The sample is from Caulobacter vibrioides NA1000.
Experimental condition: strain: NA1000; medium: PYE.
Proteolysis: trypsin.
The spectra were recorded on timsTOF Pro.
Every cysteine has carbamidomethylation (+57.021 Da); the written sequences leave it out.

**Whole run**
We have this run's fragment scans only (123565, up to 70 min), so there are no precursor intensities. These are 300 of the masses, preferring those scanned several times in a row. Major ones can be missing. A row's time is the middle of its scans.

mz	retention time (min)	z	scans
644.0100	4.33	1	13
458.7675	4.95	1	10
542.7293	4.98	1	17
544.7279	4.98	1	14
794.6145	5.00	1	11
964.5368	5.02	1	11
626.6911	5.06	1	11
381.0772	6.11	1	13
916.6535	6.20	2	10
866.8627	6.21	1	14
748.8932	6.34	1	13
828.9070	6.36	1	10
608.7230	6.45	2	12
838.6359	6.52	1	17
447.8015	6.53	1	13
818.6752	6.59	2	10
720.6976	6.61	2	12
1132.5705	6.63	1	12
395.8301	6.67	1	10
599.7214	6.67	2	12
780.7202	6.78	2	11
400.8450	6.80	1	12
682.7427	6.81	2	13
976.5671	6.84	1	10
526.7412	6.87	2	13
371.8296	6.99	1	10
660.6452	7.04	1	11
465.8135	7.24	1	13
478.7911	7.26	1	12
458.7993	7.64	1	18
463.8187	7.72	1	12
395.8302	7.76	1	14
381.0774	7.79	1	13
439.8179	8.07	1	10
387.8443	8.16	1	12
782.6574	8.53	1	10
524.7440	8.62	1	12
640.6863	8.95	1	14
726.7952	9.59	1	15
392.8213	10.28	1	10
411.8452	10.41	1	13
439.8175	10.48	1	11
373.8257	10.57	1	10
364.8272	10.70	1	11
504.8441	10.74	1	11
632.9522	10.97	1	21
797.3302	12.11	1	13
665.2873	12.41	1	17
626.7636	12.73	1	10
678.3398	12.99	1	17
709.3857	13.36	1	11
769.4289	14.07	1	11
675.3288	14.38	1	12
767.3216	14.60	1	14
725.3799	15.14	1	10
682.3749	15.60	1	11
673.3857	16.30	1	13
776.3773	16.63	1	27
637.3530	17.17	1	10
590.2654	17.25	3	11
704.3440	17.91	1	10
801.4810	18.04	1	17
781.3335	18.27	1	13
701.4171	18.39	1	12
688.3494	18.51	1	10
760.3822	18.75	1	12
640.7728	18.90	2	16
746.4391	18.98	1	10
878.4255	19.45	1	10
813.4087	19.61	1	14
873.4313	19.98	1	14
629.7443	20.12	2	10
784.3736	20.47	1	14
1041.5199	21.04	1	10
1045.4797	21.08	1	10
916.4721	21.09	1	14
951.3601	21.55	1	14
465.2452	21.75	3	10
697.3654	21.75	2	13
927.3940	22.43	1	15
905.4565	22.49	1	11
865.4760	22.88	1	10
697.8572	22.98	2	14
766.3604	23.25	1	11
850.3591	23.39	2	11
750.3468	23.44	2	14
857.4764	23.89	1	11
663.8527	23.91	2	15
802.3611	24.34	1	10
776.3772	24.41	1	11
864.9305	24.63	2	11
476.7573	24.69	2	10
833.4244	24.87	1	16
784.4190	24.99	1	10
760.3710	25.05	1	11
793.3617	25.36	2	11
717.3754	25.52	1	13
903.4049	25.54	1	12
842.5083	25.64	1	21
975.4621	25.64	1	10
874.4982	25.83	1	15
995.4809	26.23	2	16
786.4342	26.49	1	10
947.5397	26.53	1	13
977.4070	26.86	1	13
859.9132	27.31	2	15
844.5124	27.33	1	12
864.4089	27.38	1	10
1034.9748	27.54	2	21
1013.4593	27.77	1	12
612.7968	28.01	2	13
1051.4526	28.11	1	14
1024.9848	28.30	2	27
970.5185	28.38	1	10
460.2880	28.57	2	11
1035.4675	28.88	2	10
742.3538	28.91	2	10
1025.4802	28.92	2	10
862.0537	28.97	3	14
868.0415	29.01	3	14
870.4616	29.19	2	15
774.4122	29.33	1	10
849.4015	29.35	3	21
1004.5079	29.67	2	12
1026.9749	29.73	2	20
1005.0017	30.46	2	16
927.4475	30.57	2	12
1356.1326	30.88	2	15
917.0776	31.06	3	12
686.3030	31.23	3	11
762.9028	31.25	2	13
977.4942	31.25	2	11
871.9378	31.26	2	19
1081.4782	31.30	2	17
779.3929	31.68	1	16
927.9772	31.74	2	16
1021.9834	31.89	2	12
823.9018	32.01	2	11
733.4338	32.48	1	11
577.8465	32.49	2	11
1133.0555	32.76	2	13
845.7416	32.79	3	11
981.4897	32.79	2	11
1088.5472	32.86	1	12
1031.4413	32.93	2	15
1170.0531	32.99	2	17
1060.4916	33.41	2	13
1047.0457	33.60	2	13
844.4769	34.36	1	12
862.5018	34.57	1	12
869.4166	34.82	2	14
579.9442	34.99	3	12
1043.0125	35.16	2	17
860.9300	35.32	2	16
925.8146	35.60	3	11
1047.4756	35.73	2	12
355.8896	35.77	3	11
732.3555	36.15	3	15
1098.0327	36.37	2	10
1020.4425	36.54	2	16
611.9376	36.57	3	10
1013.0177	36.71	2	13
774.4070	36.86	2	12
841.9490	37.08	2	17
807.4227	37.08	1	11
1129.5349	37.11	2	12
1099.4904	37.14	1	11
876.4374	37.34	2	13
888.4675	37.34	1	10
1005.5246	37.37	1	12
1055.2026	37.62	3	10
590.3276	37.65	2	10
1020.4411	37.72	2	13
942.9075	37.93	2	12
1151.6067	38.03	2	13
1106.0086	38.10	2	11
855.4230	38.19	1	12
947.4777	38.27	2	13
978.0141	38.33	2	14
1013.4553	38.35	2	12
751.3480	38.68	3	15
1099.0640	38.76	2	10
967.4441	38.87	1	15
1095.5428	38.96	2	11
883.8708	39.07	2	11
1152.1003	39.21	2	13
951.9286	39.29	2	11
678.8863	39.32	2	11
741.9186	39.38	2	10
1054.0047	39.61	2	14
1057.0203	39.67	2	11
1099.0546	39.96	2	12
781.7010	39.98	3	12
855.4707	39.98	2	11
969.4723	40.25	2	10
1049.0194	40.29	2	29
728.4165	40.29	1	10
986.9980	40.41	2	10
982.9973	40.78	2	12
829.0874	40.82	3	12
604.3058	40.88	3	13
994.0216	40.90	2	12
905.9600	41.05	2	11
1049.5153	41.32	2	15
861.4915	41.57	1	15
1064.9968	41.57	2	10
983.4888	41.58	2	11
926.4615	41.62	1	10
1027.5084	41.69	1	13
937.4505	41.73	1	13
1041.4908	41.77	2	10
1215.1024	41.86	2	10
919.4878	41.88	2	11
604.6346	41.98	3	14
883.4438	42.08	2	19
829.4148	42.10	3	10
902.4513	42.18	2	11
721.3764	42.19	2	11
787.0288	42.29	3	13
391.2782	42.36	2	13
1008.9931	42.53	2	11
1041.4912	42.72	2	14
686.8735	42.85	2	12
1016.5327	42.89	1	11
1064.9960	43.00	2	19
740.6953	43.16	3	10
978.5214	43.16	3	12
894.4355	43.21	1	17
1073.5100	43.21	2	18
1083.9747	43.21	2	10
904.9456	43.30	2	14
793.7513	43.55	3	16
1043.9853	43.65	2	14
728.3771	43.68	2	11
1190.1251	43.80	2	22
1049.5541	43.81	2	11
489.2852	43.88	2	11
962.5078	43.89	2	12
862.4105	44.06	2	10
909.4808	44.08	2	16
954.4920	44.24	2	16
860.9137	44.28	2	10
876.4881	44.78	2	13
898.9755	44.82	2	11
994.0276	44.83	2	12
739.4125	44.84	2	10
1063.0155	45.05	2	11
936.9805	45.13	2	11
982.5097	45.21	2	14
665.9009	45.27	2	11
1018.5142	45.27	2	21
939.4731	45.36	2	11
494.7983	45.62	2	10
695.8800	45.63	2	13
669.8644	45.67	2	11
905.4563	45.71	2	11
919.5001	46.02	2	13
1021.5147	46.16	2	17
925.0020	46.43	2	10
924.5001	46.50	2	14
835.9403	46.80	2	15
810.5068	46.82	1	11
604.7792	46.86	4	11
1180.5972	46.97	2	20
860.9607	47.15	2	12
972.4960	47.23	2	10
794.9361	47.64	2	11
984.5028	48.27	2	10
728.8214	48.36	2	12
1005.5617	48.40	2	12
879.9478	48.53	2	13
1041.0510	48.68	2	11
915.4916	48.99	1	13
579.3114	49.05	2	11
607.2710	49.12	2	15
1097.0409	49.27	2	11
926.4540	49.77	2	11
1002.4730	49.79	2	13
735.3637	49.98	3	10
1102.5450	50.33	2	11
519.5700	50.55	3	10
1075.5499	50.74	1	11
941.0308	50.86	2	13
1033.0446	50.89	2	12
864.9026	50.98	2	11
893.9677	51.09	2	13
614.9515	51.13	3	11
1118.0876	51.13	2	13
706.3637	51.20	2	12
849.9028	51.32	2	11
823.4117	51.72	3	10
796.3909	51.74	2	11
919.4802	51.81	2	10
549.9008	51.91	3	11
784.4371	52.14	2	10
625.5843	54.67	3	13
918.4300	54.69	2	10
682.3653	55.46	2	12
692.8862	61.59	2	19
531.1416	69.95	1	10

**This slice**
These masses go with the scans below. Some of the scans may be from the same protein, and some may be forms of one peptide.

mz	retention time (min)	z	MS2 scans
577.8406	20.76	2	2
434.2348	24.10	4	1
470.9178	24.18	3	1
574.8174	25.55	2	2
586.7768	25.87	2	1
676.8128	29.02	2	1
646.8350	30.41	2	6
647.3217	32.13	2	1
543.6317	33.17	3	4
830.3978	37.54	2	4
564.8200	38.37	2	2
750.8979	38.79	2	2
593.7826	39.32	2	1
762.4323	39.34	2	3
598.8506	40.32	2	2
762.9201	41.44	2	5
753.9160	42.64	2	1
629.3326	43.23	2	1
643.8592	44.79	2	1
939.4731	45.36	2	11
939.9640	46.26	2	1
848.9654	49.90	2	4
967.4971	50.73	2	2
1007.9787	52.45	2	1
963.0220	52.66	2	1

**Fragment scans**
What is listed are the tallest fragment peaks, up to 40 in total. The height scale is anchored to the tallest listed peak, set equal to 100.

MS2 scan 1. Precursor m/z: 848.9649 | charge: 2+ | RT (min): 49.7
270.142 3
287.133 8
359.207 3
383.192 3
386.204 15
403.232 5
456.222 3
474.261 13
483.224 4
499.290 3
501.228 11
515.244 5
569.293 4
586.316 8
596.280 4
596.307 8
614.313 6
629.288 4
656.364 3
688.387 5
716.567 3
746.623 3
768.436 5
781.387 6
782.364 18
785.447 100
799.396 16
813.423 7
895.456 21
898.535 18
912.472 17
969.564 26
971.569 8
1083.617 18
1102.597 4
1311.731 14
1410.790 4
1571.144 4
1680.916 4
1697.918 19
Fragment ions: 403.23 -> y3, 474.26 -> y4, 688.39 -> y6, 785.45 -> y7, 898.54 -> y8, 969.56 -> y9, 1083.62 -> y10, 1311.73 -> y12, 656.36 -> y12(2+), 1410.79 -> y13, 287.13 -> b4, 386.20 -> b5, 501.23 -> b6, 614.31 -> b7, 799.40 -> b9, 912.47 -> b10, 768.44 -> y7-NH3, 483.22 -> b6-H2O, 596.31 -> b7-H2O, 781.39 -> b9-H2O, 782.36 -> b9-NH3, 895.46 -> b10-NH3, 586.32 -> a7
Suggested sequence: GSAAVDLNAIPTIALDR
Match confidence: 0.99
From: TonB-dependent outer membrane receptor (CCNA_01738, A0A0H3C848)

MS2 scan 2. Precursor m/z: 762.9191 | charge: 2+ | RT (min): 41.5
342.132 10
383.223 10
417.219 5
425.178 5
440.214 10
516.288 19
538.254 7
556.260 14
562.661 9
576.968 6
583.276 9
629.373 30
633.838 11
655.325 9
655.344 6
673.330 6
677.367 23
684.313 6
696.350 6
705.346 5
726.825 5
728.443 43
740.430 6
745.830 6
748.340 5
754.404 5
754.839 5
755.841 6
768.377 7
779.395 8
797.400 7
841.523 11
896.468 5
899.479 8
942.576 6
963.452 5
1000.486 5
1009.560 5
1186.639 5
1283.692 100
Fragment ions: 417.22 -> y4, 516.29 -> y5, 629.37 -> y6, 728.44 -> y7, 841.52 -> y8, 942.58 -> y9, 1186.64 -> y11, 1283.69 -> y12, 583.28 -> b6, 684.31 -> b7, 797.40 -> b8, 896.47 -> b9, 1009.56 -> b10, 633.84 -> y12-NH3(2+), 779.40 -> b8-H2O, 754.40 -> prec-NH3(2+), 556.26 -> PDQ(deam)TL internal, 655.33 -> PDQ(deam)TLV internal
Suggested sequence: GLAPDQ(deam)TLVLVNGAR
Match confidence: 0.95
From: TonB-dependent outer membrane receptor (CCNA_01738, A0A0H3C848)

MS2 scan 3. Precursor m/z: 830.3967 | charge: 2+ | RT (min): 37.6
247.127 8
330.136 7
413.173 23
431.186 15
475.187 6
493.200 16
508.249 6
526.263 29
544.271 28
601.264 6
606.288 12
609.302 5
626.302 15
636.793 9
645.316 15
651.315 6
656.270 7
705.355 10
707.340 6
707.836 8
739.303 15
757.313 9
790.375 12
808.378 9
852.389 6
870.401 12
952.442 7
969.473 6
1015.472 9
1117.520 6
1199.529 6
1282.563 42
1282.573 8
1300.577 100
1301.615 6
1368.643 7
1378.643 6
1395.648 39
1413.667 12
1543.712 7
Fragment ions: 247.13 -> y2, 1015.47 -> y9, 330.14 -> b5, 431.19 -> b6, 544.27 -> b7, 645.32 -> b8, 808.38 -> b9, 1199.53 -> b13, 1300.58 -> b14, 1413.67 -> b15, 413.17 -> b6-H2O, 526.26 -> b7-H2O, 790.38 -> b9-H2O, 1282.57 -> b14-H2O, 1395.65 -> b15-H2O
Suggested sequence: SGGGATITYGGYNTLVE
Match confidence: 0.99
From: TonB-dependent outer membrane receptor (CCNA_01738, A0A0H3C848)

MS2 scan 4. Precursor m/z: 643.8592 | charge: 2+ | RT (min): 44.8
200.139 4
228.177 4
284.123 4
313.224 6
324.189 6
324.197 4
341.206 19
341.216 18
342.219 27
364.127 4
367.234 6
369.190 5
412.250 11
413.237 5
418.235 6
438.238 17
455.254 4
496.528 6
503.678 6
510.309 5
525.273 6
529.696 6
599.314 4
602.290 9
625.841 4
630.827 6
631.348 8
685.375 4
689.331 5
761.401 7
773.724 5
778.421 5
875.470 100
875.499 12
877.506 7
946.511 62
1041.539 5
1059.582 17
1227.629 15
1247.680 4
Fragment ions: 418.24 -> y4, 631.35 -> y6, 778.42 -> y7, 875.47 -> y8, 438.24 -> y8(2+), 946.51 -> y9, 1059.58 -> y10, 341.22 -> b3, 412.25 -> b4, 761.40 -> y7-NH3, 324.19 -> b3-NH3, 200.14 -> a2, 313.22 -> a3
Suggested sequence: NLLAPFNVTAAR
Match confidence: 0.99
From: TonB-dependent outer membrane receptor (CCNA_01738, A0A0H3C848)

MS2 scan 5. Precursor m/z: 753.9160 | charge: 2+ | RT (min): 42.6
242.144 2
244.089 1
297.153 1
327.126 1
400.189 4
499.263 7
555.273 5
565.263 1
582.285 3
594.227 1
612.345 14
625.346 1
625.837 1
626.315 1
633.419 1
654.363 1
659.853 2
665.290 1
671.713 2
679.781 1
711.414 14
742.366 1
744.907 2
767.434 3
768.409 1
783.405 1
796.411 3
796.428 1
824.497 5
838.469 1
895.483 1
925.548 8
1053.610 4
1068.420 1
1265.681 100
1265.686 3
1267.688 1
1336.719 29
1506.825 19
Fragment ions: 400.19 -> y4, 499.26 -> y5, 612.35 -> y6, 711.41 -> y7, 824.50 -> y8, 925.55 -> y9, 1053.61 -> y10, 1265.69 -> y12, 1336.72 -> y13, 582.29 -> b6, 796.43 -> b8, 895.48 -> b9, 659.85 -> y13-H2O(2+), 565.26 -> b6-NH3, 744.91 -> prec-H2O(2+), 1506.83 -> prec, 555.27 -> PDQTL internal
Suggested sequence: GLAPDQTLVLVN(-nh3)GAR
Match confidence: 0.70
From: TonB-dependent outer membrane receptor (CCNA_01738, A0A0H3C848), if the peptide is right

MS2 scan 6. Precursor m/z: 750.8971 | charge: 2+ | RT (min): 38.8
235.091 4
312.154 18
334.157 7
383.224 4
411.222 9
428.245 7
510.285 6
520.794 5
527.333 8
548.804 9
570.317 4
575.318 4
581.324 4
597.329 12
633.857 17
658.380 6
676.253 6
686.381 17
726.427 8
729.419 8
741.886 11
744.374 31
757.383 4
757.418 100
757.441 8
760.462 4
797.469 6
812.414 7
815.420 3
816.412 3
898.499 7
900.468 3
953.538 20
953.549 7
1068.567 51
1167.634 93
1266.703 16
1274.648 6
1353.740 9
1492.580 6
Fragment ions: 235.09 -> y2, 334.16 -> y3, 744.37 -> y7, 815.42 -> y8, 686.38 -> b6, 757.42 -> b7, 953.54 -> b9, 1068.57 -> b10, 1167.63 -> b11, 1266.70 -> b12, 633.86 -> b12(2+), 1353.74 -> b13, 575.32 -> b11-H2O(2+), 729.42 -> a7, 741.89 -> prec-H2O(2+), 312.15 -> PVD internal, 411.22 -> PVDV internal
Suggested sequence: SRLDTLAPVDVVSE
Match confidence: 0.99
From: TonB-dependent outer membrane receptor (CCNA_01738, A0A0H3C848)

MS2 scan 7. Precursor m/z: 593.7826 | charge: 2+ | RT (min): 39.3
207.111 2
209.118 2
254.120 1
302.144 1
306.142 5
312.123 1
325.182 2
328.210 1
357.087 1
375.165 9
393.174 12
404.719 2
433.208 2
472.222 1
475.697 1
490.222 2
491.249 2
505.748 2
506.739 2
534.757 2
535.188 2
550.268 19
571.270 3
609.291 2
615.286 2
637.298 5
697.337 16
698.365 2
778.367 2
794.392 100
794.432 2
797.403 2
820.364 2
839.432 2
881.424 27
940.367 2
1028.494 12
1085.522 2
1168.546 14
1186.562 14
Fragment ions: 550.27 -> y5, 697.34 -> y6, 794.39 -> y7, 881.42 -> y8, 1028.49 -> y9, 1085.52 -> y10, 306.14 -> b3, 393.17 -> b4, 490.22 -> b5, 637.30 -> b6, 505.75 -> y9-H2O(2+), 534.76 -> y10-NH3(2+), 375.17 -> b4-H2O, 472.22 -> b5-H2O, 1186.56 -> prec
Suggested sequence: TGFSPFGFNGR
Match confidence: 0.99
From: TonB-dependent outer membrane receptor (CCNA_01738, A0A0H3C848)

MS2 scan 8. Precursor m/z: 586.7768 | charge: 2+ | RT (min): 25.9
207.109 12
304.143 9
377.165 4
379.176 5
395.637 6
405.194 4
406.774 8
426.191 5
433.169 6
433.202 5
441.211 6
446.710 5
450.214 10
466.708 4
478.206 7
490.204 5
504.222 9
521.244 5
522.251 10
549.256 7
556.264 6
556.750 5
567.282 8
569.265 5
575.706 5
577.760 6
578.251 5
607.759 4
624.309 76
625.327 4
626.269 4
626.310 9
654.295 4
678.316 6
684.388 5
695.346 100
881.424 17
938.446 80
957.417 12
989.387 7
Fragment ions: 567.28 -> y4, 624.31 -> y5, 695.35 -> y6, 881.42 -> y7, 441.21 -> y7(2+), 938.45 -> y8, 478.21 -> b4, 304.14 -> y5-NH3(2+), 678.32 -> y6-NH3, 207.11 -> a2, 450.21 -> a4
Suggested sequence: AYGWAGYQTR
Match confidence: 0.99
From: TonB-dependent outer membrane receptor (CCNA_01738, A0A0H3C848)

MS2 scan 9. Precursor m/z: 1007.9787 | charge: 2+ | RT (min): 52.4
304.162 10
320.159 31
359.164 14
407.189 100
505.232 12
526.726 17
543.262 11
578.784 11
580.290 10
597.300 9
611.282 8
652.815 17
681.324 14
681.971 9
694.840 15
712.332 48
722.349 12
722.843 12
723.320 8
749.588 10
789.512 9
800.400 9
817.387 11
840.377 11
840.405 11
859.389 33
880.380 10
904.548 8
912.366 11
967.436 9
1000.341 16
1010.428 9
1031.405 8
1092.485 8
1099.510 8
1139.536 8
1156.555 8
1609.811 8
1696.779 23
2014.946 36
Fragment ions: 320.16 -> y3, 407.19 -> y4, 611.28 -> y6, 712.33 -> y7, 859.39 -> y8, 597.30 -> b6, 1156.56 -> b12, 681.32 -> b7-NH3, 967.44 -> b10-NH3, 1139.54 -> b12-NH3, 2014.95 -> prec
Suggested sequence: TPANVNTTNATAFTGFSPFG
Match confidence: 0.90
From: TonB-dependent outer membrane receptor (CCNA_01738, A0A0H3C848)

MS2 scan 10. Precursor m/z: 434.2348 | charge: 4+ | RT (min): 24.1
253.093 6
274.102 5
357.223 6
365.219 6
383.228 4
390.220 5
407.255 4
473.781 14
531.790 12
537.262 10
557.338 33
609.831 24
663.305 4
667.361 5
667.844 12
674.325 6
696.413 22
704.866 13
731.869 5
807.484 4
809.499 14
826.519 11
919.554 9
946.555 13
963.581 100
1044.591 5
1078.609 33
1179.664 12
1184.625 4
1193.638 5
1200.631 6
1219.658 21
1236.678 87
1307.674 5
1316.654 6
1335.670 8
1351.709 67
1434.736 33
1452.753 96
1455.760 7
Fragment ions: 557.34 -> y5, 357.22 -> y6(2+), 826.52 -> y7, 963.58 -> y8, 1078.61 -> y9, 1179.66 -> y10, 1236.68 -> y11, 1351.71 -> y12, 1452.75 -> y13, 383.23 -> b4, 696.41 -> y6-NH3, 809.50 -> y7-NH3, 946.56 -> y8-NH3, 473.78 -> y8-NH3(2+), 1219.66 -> y11-NH3, 609.83 -> y11-H2O(2+), 667.84 -> y12-NH3(2+), 1434.74 -> y13-H2O, 365.22 -> b4-H2O, 537.26 -> b6-H2O, 253.09 -> DH internal, 274.10 -> TDG internal
Suggested sequence: PAITDGTDHIRPATLR
Match confidence: 0.99
From: TonB-dependent outer membrane receptor (CCNA_01738, A0A0H3C848)

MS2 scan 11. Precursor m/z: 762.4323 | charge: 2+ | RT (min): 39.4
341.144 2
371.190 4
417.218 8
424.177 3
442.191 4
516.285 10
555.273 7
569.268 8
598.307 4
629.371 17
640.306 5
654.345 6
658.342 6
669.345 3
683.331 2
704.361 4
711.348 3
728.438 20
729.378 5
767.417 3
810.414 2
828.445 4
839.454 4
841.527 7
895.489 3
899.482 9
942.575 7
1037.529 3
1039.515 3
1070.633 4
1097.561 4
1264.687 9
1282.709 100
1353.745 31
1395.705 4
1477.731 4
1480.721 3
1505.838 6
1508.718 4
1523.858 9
Against scan 2, the neutral mass is about 0.97 Da lighter. Recurring here: that scan's y4, y5, y6, y7, y8 and y9. Shifted by that mass: that scan's b7 to 683.33, b9 to 895.49, y12 to 1282.71.
Fragment ions: 417.22 -> y4, 516.29 -> y5, 629.37 -> y6, 728.44 -> y7, 841.53 -> y8, 942.58 -> y9, 1070.63 -> y10, 1282.71 -> y12, 1353.75 -> y13, 683.33 -> b7, 895.49 -> b9, 1264.69 -> y12-H2O, 1523.86 -> prec, 341.14 -> PDQ internal, 442.19 -> PDQT internal, 555.27 -> PDQTL internal, 654.35 -> PDQTLV internal
Suggested sequence: GLAPDQTLVLVNGAR
Match confidence: 0.99
From: TonB-dependent outer membrane receptor (CCNA_01738, A0A0H3C848)

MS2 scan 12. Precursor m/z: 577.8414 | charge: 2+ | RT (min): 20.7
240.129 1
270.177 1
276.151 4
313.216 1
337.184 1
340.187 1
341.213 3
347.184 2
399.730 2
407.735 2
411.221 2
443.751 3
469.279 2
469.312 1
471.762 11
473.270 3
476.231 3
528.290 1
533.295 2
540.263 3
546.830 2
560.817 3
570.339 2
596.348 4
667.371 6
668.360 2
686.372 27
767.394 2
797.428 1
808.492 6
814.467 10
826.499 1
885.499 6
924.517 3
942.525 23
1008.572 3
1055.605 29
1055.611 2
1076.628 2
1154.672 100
Fragment ions: 276.15 -> y2, 476.23 -> y4, 686.37 -> y6, 814.47 -> y7, 407.74 -> y7(2+), 885.50 -> y8, 942.53 -> y9, 471.76 -> y9(2+), 1055.61 -> y10, 270.18 -> b3, 341.21 -> b4, 469.31 -> b5, 808.49 -> b8, 1008.57 -> b10, 668.36 -> y6-H2O, 797.43 -> y7-NH3, 924.52 -> y9-H2O, 1154.67 -> prec, 340.19 -> PLE internal, 411.22 -> PLEA internal, 540.26 -> PLEAE internal
Suggested sequence: VLGAKPLEAEK
Match confidence: 0.99
From: TonB-dependent outer membrane receptor (CCNA_01738, A0A0H3C848)

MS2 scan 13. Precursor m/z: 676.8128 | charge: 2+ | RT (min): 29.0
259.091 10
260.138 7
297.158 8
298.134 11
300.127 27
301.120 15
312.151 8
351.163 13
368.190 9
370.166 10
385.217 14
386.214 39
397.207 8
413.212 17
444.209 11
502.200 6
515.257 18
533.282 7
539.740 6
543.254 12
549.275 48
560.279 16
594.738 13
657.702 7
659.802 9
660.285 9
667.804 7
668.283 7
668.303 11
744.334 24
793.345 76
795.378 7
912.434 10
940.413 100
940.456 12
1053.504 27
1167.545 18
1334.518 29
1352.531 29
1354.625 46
Fragment ions: 386.21 -> y3, 549.28 -> y4, 793.35 -> y6, 940.41 -> y7, 1053.50 -> y8, 1167.55 -> y9, 300.13 -> b3, 413.21 -> b4, 560.28 -> b5, 543.25 -> b5-NH3, 385.22 -> a4, 667.80 -> prec-H2O(2+), 668.30 -> prec-NH3(2+)
Suggested sequence: ANNLFDEYPNR
Match confidence: 0.99
From: TonB-dependent outer membrane receptor (CCNA_01738, A0A0H3C848)

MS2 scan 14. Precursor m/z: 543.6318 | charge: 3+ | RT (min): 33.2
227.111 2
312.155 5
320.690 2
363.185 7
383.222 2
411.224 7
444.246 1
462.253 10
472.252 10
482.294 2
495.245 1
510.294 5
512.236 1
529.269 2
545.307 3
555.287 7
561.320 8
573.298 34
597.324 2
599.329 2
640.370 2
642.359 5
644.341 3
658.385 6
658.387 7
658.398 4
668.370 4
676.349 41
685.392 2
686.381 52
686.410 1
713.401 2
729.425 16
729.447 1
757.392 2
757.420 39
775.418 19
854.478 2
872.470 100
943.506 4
Compared with scan 6, the neutral mass is about 128.09 Da heavier. Shared peaks include scan 6's b6 and b7. Moved by the same mass: that scan's y2 to 363.19 (y3 here), y3 to 462.25 (y4 here), y7 to 872.47 (y8 here), y8 to 943.51 (y9 here).
Fragment ions: 363.19 -> y3, 462.25 -> y4, 561.32 -> y5, 676.35 -> y6, 775.42 -> y7, 872.47 -> y8, 943.51 -> y9, 472.25 -> b4, 573.30 -> b5, 686.38 -> b6, 757.42 -> b7, 854.48 -> b8, 444.25 -> y4-H2O, 227.11 -> b2-NH3, 555.29 -> b5-H2O, 668.37 -> b6-H2O, 658.39 -> a6, 729.43 -> a7, 312.16 -> PVD internal, 411.22 -> PVDV internal, 510.29 -> PVDVV internal, 597.32 -> PVDVVS internal
Suggested sequence: SRLDTLAPVDVVSEK
Match confidence: 0.99
From: TonB-dependent outer membrane receptor (CCNA_01738, A0A0H3C848)

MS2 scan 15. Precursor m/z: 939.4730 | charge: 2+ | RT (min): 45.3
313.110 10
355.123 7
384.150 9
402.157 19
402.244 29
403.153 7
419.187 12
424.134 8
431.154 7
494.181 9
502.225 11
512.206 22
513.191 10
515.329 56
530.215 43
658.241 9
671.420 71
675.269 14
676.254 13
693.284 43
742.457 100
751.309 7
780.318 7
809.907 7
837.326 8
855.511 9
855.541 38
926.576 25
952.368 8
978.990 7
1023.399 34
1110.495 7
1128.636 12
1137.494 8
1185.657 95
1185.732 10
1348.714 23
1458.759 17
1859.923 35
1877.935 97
Fragment ions: 402.24 -> y3, 515.33 -> y4, 671.42 -> y6, 742.46 -> y7, 855.54 -> y8, 926.58 -> y9, 1128.64 -> y11, 1185.66 -> y12, 1348.71 -> y13, 402.16 -> b5, 530.22 -> b6, 693.28 -> b7, 952.37 -> b10, 1023.40 -> b11, 1458.76 -> y14-H2O, 313.11 -> b4-H2O, 384.15 -> b5-H2O, 512.21 -> b6-H2O, 513.19 -> b6-NH3, 675.27 -> b7-H2O, 676.25 -> b7-NH3, 502.23 -> a6, 1877.94 -> prec
Suggested sequence: DGASAQYGSDAIAGVINLR
Match confidence: 0.99
From: TonB-dependent outer membrane receptor (CCNA_01738, A0A0H3C848)

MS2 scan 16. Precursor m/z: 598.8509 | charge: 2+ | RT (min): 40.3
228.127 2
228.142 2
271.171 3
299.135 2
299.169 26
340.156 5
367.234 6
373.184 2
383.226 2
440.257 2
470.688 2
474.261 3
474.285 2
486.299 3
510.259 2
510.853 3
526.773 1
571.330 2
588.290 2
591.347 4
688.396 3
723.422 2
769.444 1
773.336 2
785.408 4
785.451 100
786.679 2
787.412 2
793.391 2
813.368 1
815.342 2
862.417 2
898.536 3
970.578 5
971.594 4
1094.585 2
Against scan 1, the neutral mass is about 500.23 Da lighter. Shared peaks include that scan's y4, y6, y7 and y8. Shifted by that mass: that scan's b9 to 299.17 (b3 here).
Fragment ions: 474.26 -> y4, 688.40 -> y6, 785.45 -> y7, 898.54 -> y8, 299.17 -> b3, 271.17 -> a3, 383.23 -> AIPT internal
Suggested sequence: LNAIPTIALDR
Match confidence: 0.55
From: TonB-dependent outer membrane receptor (CCNA_01738, A0A0H3C848), if the peptide is right

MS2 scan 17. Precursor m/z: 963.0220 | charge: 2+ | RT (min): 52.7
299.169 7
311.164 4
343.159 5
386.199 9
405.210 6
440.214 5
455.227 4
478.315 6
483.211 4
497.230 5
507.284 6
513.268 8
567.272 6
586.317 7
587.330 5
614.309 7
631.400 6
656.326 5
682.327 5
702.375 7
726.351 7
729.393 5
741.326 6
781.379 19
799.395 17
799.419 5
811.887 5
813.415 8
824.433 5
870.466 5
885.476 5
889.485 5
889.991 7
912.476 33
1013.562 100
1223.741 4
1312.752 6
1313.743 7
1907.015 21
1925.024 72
Compared with scan 1, this peptide measures about 228.11 Da heavier. The peaks in common include scan 1's b5, b7, b9 and b10. Shifted by that mass: that scan's y4 to 702.38 (y6 here), y7 to 1013.56 (y9 here).
Fragment ions: 702.38 -> y6, 1013.56 -> y9, 507.28 -> y9(2+), 386.20 -> b5, 614.31 -> b7, 799.40 -> b9, 912.48 -> b10, 889.49 -> b18(2+), 483.21 -> b6-H2O, 781.38 -> b9-H2O, 586.32 -> a7, 1925.02 -> prec, 299.17 -> LNA internal, 343.16 -> DLN internal, 889.99 -> b18(2+) 13C
Suggested sequence: GSAAVDLNAIPTIALDRVE
Match confidence: 0.90
From: TonB-dependent outer membrane receptor (CCNA_01738, A0A0H3C848)

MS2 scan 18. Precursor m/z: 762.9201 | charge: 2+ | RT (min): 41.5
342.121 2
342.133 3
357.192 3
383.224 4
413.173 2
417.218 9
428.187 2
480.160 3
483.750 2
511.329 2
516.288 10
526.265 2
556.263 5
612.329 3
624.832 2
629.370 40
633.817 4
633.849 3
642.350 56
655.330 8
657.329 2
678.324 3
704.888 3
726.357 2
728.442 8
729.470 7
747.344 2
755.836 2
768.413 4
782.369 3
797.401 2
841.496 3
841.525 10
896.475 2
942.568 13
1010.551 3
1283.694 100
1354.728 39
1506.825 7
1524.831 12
The same precursor as scan 2 and at about the same time. Shared peaks include scan 2's b9, y4, y5, y6, y7, y8, y9 and y12.
Fragment ions: 417.22 -> y4, 516.29 -> y5, 629.37 -> y6, 728.44 -> y7, 841.53 -> y8, 942.57 -> y9, 1283.69 -> y12, 642.35 -> y12(2+), 1354.73 -> y13, 797.40 -> b8, 896.48 -> b9, 1524.83 -> prec, 556.26 -> PDQ(deam)TL internal, 655.33 -> PDQ(deam)TLV internal
Suggested sequence: GLAPDQ(deam)TLVLVNGAR
Match confidence: 0.95
From: TonB-dependent outer membrane receptor (CCNA_01738, A0A0H3C848)

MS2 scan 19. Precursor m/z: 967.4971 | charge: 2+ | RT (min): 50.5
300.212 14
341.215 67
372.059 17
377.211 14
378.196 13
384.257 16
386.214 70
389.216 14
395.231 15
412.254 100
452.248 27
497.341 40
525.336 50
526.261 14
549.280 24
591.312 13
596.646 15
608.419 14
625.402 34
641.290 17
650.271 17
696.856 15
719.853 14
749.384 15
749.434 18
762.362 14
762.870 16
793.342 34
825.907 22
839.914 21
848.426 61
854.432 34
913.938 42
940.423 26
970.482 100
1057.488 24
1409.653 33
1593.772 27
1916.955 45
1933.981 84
Relative to scan 13, this peptide measures about 581.37 Da heavier. Recurring here: that scan's y3, y4, y6 and y7.
Fragment ions: 386.21 -> y3, 549.28 -> y4, 793.34 -> y6, 940.42 -> y7, 641.29 -> y10(2+), 1409.65 -> y12, 1593.77 -> y14, 341.22 -> b3, 412.25 -> b4, 525.34 -> b5, 395.23 -> b4-NH3, 749.43 -> b8-H2O, 384.26 -> a4, 497.34 -> a5, 1933.98 -> prec
Suggested sequence: LNLAIGANNLFDEYPNR
Match confidence: 0.99
From: TonB-dependent outer membrane receptor (CCNA_01738, A0A0H3C848)

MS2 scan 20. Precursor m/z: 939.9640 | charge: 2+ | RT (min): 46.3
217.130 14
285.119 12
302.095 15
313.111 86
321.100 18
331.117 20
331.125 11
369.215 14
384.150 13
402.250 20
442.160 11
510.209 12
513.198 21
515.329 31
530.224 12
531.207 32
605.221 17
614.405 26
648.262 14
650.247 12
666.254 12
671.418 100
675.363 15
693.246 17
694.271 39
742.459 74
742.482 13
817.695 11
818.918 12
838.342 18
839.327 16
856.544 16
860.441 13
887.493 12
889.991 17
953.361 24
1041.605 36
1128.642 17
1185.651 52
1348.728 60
Compared with scan 15, this peptide measures about 0.98 Da heavier. Shared peaks include scan 15's y3, y4, y6, y7, y11, y12 and y13. Moved by the same mass: scan 15's b6 to 531.21, b7 to 694.27, b10 to 953.36.
Fragment ions: 402.25 -> y3, 515.33 -> y4, 614.41 -> y5, 671.42 -> y6, 742.46 -> y7, 1041.61 -> y10, 1128.64 -> y11, 1185.65 -> y12, 1348.73 -> y13, 331.13 -> b4, 531.21 -> b6, 694.27 -> b7, 953.36 -> b10, 313.11 -> b4-H2O, 384.15 -> b5-H2O, 513.20 -> b6-H2O
Suggested sequence: DGASAQ(deam)YGSDAIAGVINLR
Match confidence: 0.75
Next best: DGASAQYGSDAIAGVINLR picked at isotope +1 (0.20)
From: TonB-dependent outer membrane receptor (CCNA_01738, A0A0H3C848)

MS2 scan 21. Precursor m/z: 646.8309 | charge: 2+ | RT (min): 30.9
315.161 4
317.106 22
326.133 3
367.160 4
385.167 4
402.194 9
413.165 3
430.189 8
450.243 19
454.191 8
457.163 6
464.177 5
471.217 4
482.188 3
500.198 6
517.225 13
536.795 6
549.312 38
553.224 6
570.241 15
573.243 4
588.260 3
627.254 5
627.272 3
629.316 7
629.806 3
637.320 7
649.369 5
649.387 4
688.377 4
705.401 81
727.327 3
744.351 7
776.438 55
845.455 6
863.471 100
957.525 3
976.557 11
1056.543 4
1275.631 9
Fragment ions: 450.24 -> y3, 549.31 -> y4, 705.40 -> y6, 776.44 -> y7, 863.47 -> y8, 976.56 -> y9, 317.11 -> b3, 430.19 -> b4, 517.23 -> b5, 588.26 -> b6, 744.35 -> b8, 688.38 -> y6-NH3, 845.46 -> y8-H2O, 536.80 -> y10-H2O(2+), 413.17 -> b4-NH3, 500.20 -> b5-NH3, 570.24 -> b6-H2O, 627.27 -> b7-H2O, 727.33 -> b8-NH3, 402.19 -> a4
Suggested sequence: SDNLSAGVVFQR
Match confidence: 0.99
From: TonB-dependent outer membrane receptor (CCNA_01738, A0A0H3C848)

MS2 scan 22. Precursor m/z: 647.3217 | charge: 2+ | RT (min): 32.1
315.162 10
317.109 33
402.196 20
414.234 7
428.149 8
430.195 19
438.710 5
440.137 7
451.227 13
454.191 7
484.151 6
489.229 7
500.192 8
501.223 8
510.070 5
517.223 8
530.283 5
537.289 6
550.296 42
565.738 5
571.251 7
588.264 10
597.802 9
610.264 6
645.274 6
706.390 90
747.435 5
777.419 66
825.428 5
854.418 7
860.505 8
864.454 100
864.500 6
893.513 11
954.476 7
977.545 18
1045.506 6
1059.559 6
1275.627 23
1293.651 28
Against scan 21, this peptide measures about 0.98 Da heavier. The peaks in common include that scan's b3, b4, b5 and b6. Moved by the same mass: that scan's y3 to 451.23, y4 to 550.30, y6 to 706.39, y7 to 777.42, y8 to 864.45.
Fragment ions: 451.23 -> y3, 550.30 -> y4, 706.39 -> y6, 777.42 -> y7, 864.45 -> y8, 977.55 -> y9, 317.11 -> b3, 430.20 -> b4, 517.22 -> b5, 588.26 -> b6, 645.27 -> b7, 537.29 -> y10-H2O(2+), 500.19 -> b5-NH3, 402.20 -> a4, 489.23 -> a5, 315.16 -> NLS internal
Suggested sequence: SDNLSAGVVFQ(deam)R
Match confidence: 0.98
From: TonB-dependent outer membrane receptor (CCNA_01738, A0A0H3C848)

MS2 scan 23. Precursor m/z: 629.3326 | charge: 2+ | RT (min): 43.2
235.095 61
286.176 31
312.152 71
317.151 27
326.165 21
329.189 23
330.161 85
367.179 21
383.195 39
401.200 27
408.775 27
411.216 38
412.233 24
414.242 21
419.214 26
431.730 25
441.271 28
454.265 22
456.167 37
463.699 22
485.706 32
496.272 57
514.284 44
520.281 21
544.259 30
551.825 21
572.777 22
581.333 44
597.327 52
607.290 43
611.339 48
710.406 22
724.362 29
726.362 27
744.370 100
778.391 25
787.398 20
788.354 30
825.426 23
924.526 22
Against scan 6, the neutral mass is about 243.13 Da lighter. The peaks in common include that scan's y2 and y7. Moved by the same mass: scan 6's b7 to 514.28 (b5 here), b9 to 710.41 (b7 here), b10 to 825.43 (b8 here).
Fragment ions: 235.10 -> y2, 744.37 -> y7, 330.16 -> b3, 514.28 -> b5, 611.34 -> b6, 710.41 -> b7, 825.43 -> b8, 726.36 -> y7-H2O, 312.15 -> b3-H2O, 496.27 -> b5-H2O, 286.18 -> TLA internal, 401.20 -> DTLA internal
Suggested sequence: LDTLAPVDVVSE
Match confidence: 0.95
From: TonB-dependent outer membrane receptor (CCNA_01738, A0A0H3C848)

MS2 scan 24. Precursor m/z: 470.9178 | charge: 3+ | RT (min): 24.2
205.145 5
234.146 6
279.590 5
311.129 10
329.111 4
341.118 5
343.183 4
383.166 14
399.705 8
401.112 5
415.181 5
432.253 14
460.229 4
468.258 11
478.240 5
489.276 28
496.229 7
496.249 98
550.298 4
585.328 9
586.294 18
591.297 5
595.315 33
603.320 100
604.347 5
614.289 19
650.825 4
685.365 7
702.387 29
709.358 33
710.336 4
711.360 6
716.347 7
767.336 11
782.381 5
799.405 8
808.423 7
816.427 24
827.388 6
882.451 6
Fragment ions: 432.25 -> y4, 489.28 -> y5, 603.32 -> y6, 702.39 -> y7, 816.43 -> y8, 383.17 -> b4, 496.25 -> b5, 595.32 -> b6, 709.36 -> b7, 808.42 -> b8, 586.29 -> y6-NH3, 685.37 -> y7-NH3, 343.18 -> y7-NH3(2+), 799.41 -> y8-NH3, 478.24 -> b5-H2O, 468.26 -> a5
Suggested sequence: HSSALVNVNGSIGR
Match confidence: 0.99
From: TonB-dependent outer membrane receptor (CCNA_01738, A0A0H3C848)

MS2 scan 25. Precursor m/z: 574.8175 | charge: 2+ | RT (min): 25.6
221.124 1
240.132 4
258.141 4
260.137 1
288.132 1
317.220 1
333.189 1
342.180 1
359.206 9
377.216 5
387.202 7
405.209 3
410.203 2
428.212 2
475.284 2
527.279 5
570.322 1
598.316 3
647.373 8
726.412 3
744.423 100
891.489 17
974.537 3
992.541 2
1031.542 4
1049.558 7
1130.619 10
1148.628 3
Fragment ions: 317.22 -> y3, 475.28 -> y5, 647.37 -> y7, 744.42 -> y8, 891.49 -> y9, 992.54 -> y10, 1049.56 -> y11, 258.14 -> b3, 405.21 -> b4, 726.41 -> y8-H2O, 974.54 -> y10-H2O, 1031.54 -> y11-H2O, 240.13 -> b3-H2O, 387.20 -> b4-H2O, 377.22 -> a4, 1148.63 -> prec, 428.21 -> PATSA internal, 527.28 -> PATSAV internal
Suggested sequence: VGTFPATSAVAK
Match confidence: 0.99
From: TonB-dependent outer membrane receptor (CCNA_01738, A0A0H3C848)

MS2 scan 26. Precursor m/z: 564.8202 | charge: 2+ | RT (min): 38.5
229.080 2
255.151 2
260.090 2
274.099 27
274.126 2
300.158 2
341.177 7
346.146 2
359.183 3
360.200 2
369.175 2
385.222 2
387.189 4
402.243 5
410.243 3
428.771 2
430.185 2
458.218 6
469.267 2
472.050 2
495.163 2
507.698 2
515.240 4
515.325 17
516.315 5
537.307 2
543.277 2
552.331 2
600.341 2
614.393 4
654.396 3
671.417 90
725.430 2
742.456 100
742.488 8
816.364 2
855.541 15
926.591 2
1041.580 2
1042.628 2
Relative to scan 15, the neutral mass is about 749.31 Da lighter. Recurring here: scan 15's y3, y4, y6, y7, y8 and y9. Moved by the same mass: that scan's b11 to 274.10 (b3 here).
Fragment ions: 402.24 -> y3, 515.33 -> y4, 614.39 -> y5, 671.42 -> y6, 742.46 -> y7, 855.54 -> y8, 926.59 -> y9, 1041.58 -> y10, 274.10 -> b3, 387.19 -> b4, 458.22 -> b5, 515.24 -> b6, 385.22 -> y3-NH3, 654.40 -> y6-NH3, 725.43 -> y7-NH3, 369.18 -> b4-H2O
Suggested sequence: SDAIAGVINLR
Match confidence: 0.99
From: TonB-dependent outer membrane receptor (CCNA_01738, A0A0H3C848)

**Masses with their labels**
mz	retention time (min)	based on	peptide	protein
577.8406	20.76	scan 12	VLGAKPLEAEK	TonB-dependent outer membrane receptor (A0A0H3C848)
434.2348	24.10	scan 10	PAITDGTDHIRPATLR	TonB-dependent outer membrane receptor (A0A0H3C848)
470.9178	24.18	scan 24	HSSALVNVNGSIGR	TonB-dependent outer membrane receptor (A0A0H3C848)
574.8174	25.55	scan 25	VGTFPATSAVAK	TonB-dependent outer membrane receptor (A0A0H3C848)
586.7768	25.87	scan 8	AYGWAGYQTR	TonB-dependent outer membrane receptor (A0A0H3C848)
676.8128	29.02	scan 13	ANNLFDEYPNR	TonB-dependent outer membrane receptor (A0A0H3C848)
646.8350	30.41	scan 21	SDNLSAGVVFQR	TonB-dependent outer membrane receptor (A0A0H3C848)
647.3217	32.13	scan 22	SDNLSAGVVFQ(deam)R	TonB-dependent outer membrane receptor (A0A0H3C848)
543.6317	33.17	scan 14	SRLDTLAPVDVVSEK	TonB-dependent outer membrane receptor (A0A0H3C848)
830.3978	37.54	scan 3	SGGGATITYGGYNTLVE	TonB-dependent outer membrane receptor (A0A0H3C848)
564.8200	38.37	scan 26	SDAIAGVINLR	TonB-dependent outer membrane receptor (A0A0H3C848)
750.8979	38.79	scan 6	SRLDTLAPVDVVSE	TonB-dependent outer membrane receptor (A0A0H3C848)
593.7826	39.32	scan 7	TGFSPFGFNGR	TonB-dependent outer membrane receptor (A0A0H3C848)
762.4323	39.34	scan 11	GLAPDQTLVLVNGAR	TonB-dependent outer membrane receptor (A0A0H3C848)
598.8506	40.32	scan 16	LNAIPTIALDR (uncertain)	TonB-dependent outer membrane receptor (A0A0H3C848), if the peptide is right
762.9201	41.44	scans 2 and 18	GLAPDQ(deam)TLVLVNGAR	TonB-dependent outer membrane receptor (A0A0H3C848)
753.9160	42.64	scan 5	GLAPDQTLVLVN(-nh3)GAR (uncertain)	TonB-dependent outer membrane receptor (A0A0H3C848), if the peptide is right
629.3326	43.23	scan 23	LDTLAPVDVVSE	TonB-dependent outer membrane receptor (A0A0H3C848)
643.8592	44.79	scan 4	NLLAPFNVTAAR	TonB-dependent outer membrane receptor (A0A0H3C848)
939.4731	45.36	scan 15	DGASAQYGSDAIAGVINLR	TonB-dependent outer membrane receptor (A0A0H3C848)
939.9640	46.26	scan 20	DGASAQ(deam)YGSDAIAGVINLR (uncertain)	TonB-dependent outer membrane receptor (A0A0H3C848)
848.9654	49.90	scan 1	GSAAVDLNAIPTIALDR	TonB-dependent outer membrane receptor (A0A0H3C848)
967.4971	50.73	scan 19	LNLAIGANNLFDEYPNR	TonB-dependent outer membrane receptor (A0A0H3C848)
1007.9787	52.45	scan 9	TPANVNTTNATAFTGFSPFG	TonB-dependent outer membrane receptor (A0A0H3C848)
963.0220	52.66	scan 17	GSAAVDLNAIPTIALDRVE	TonB-dependent outer membrane receptor (A0A0H3C848)

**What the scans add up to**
- Scans 1, 2, 3, 4, 6, 7, 8, 9, 10, 11, 12, 13, 14, 15, 17, 18, 19, 20, 21, 22, 23, 24, 25 and 26: 20 peptides of TonB-dependent outer membrane receptor (CCNA_01738, A0A0H3C848). These scans cover residues 47-61, 87-117, 119-151, 155-173, 179-195, 281-290, 541-575, 614-625 and 759-799 of its 809 residues. Scans 5 and 16 may belong here too.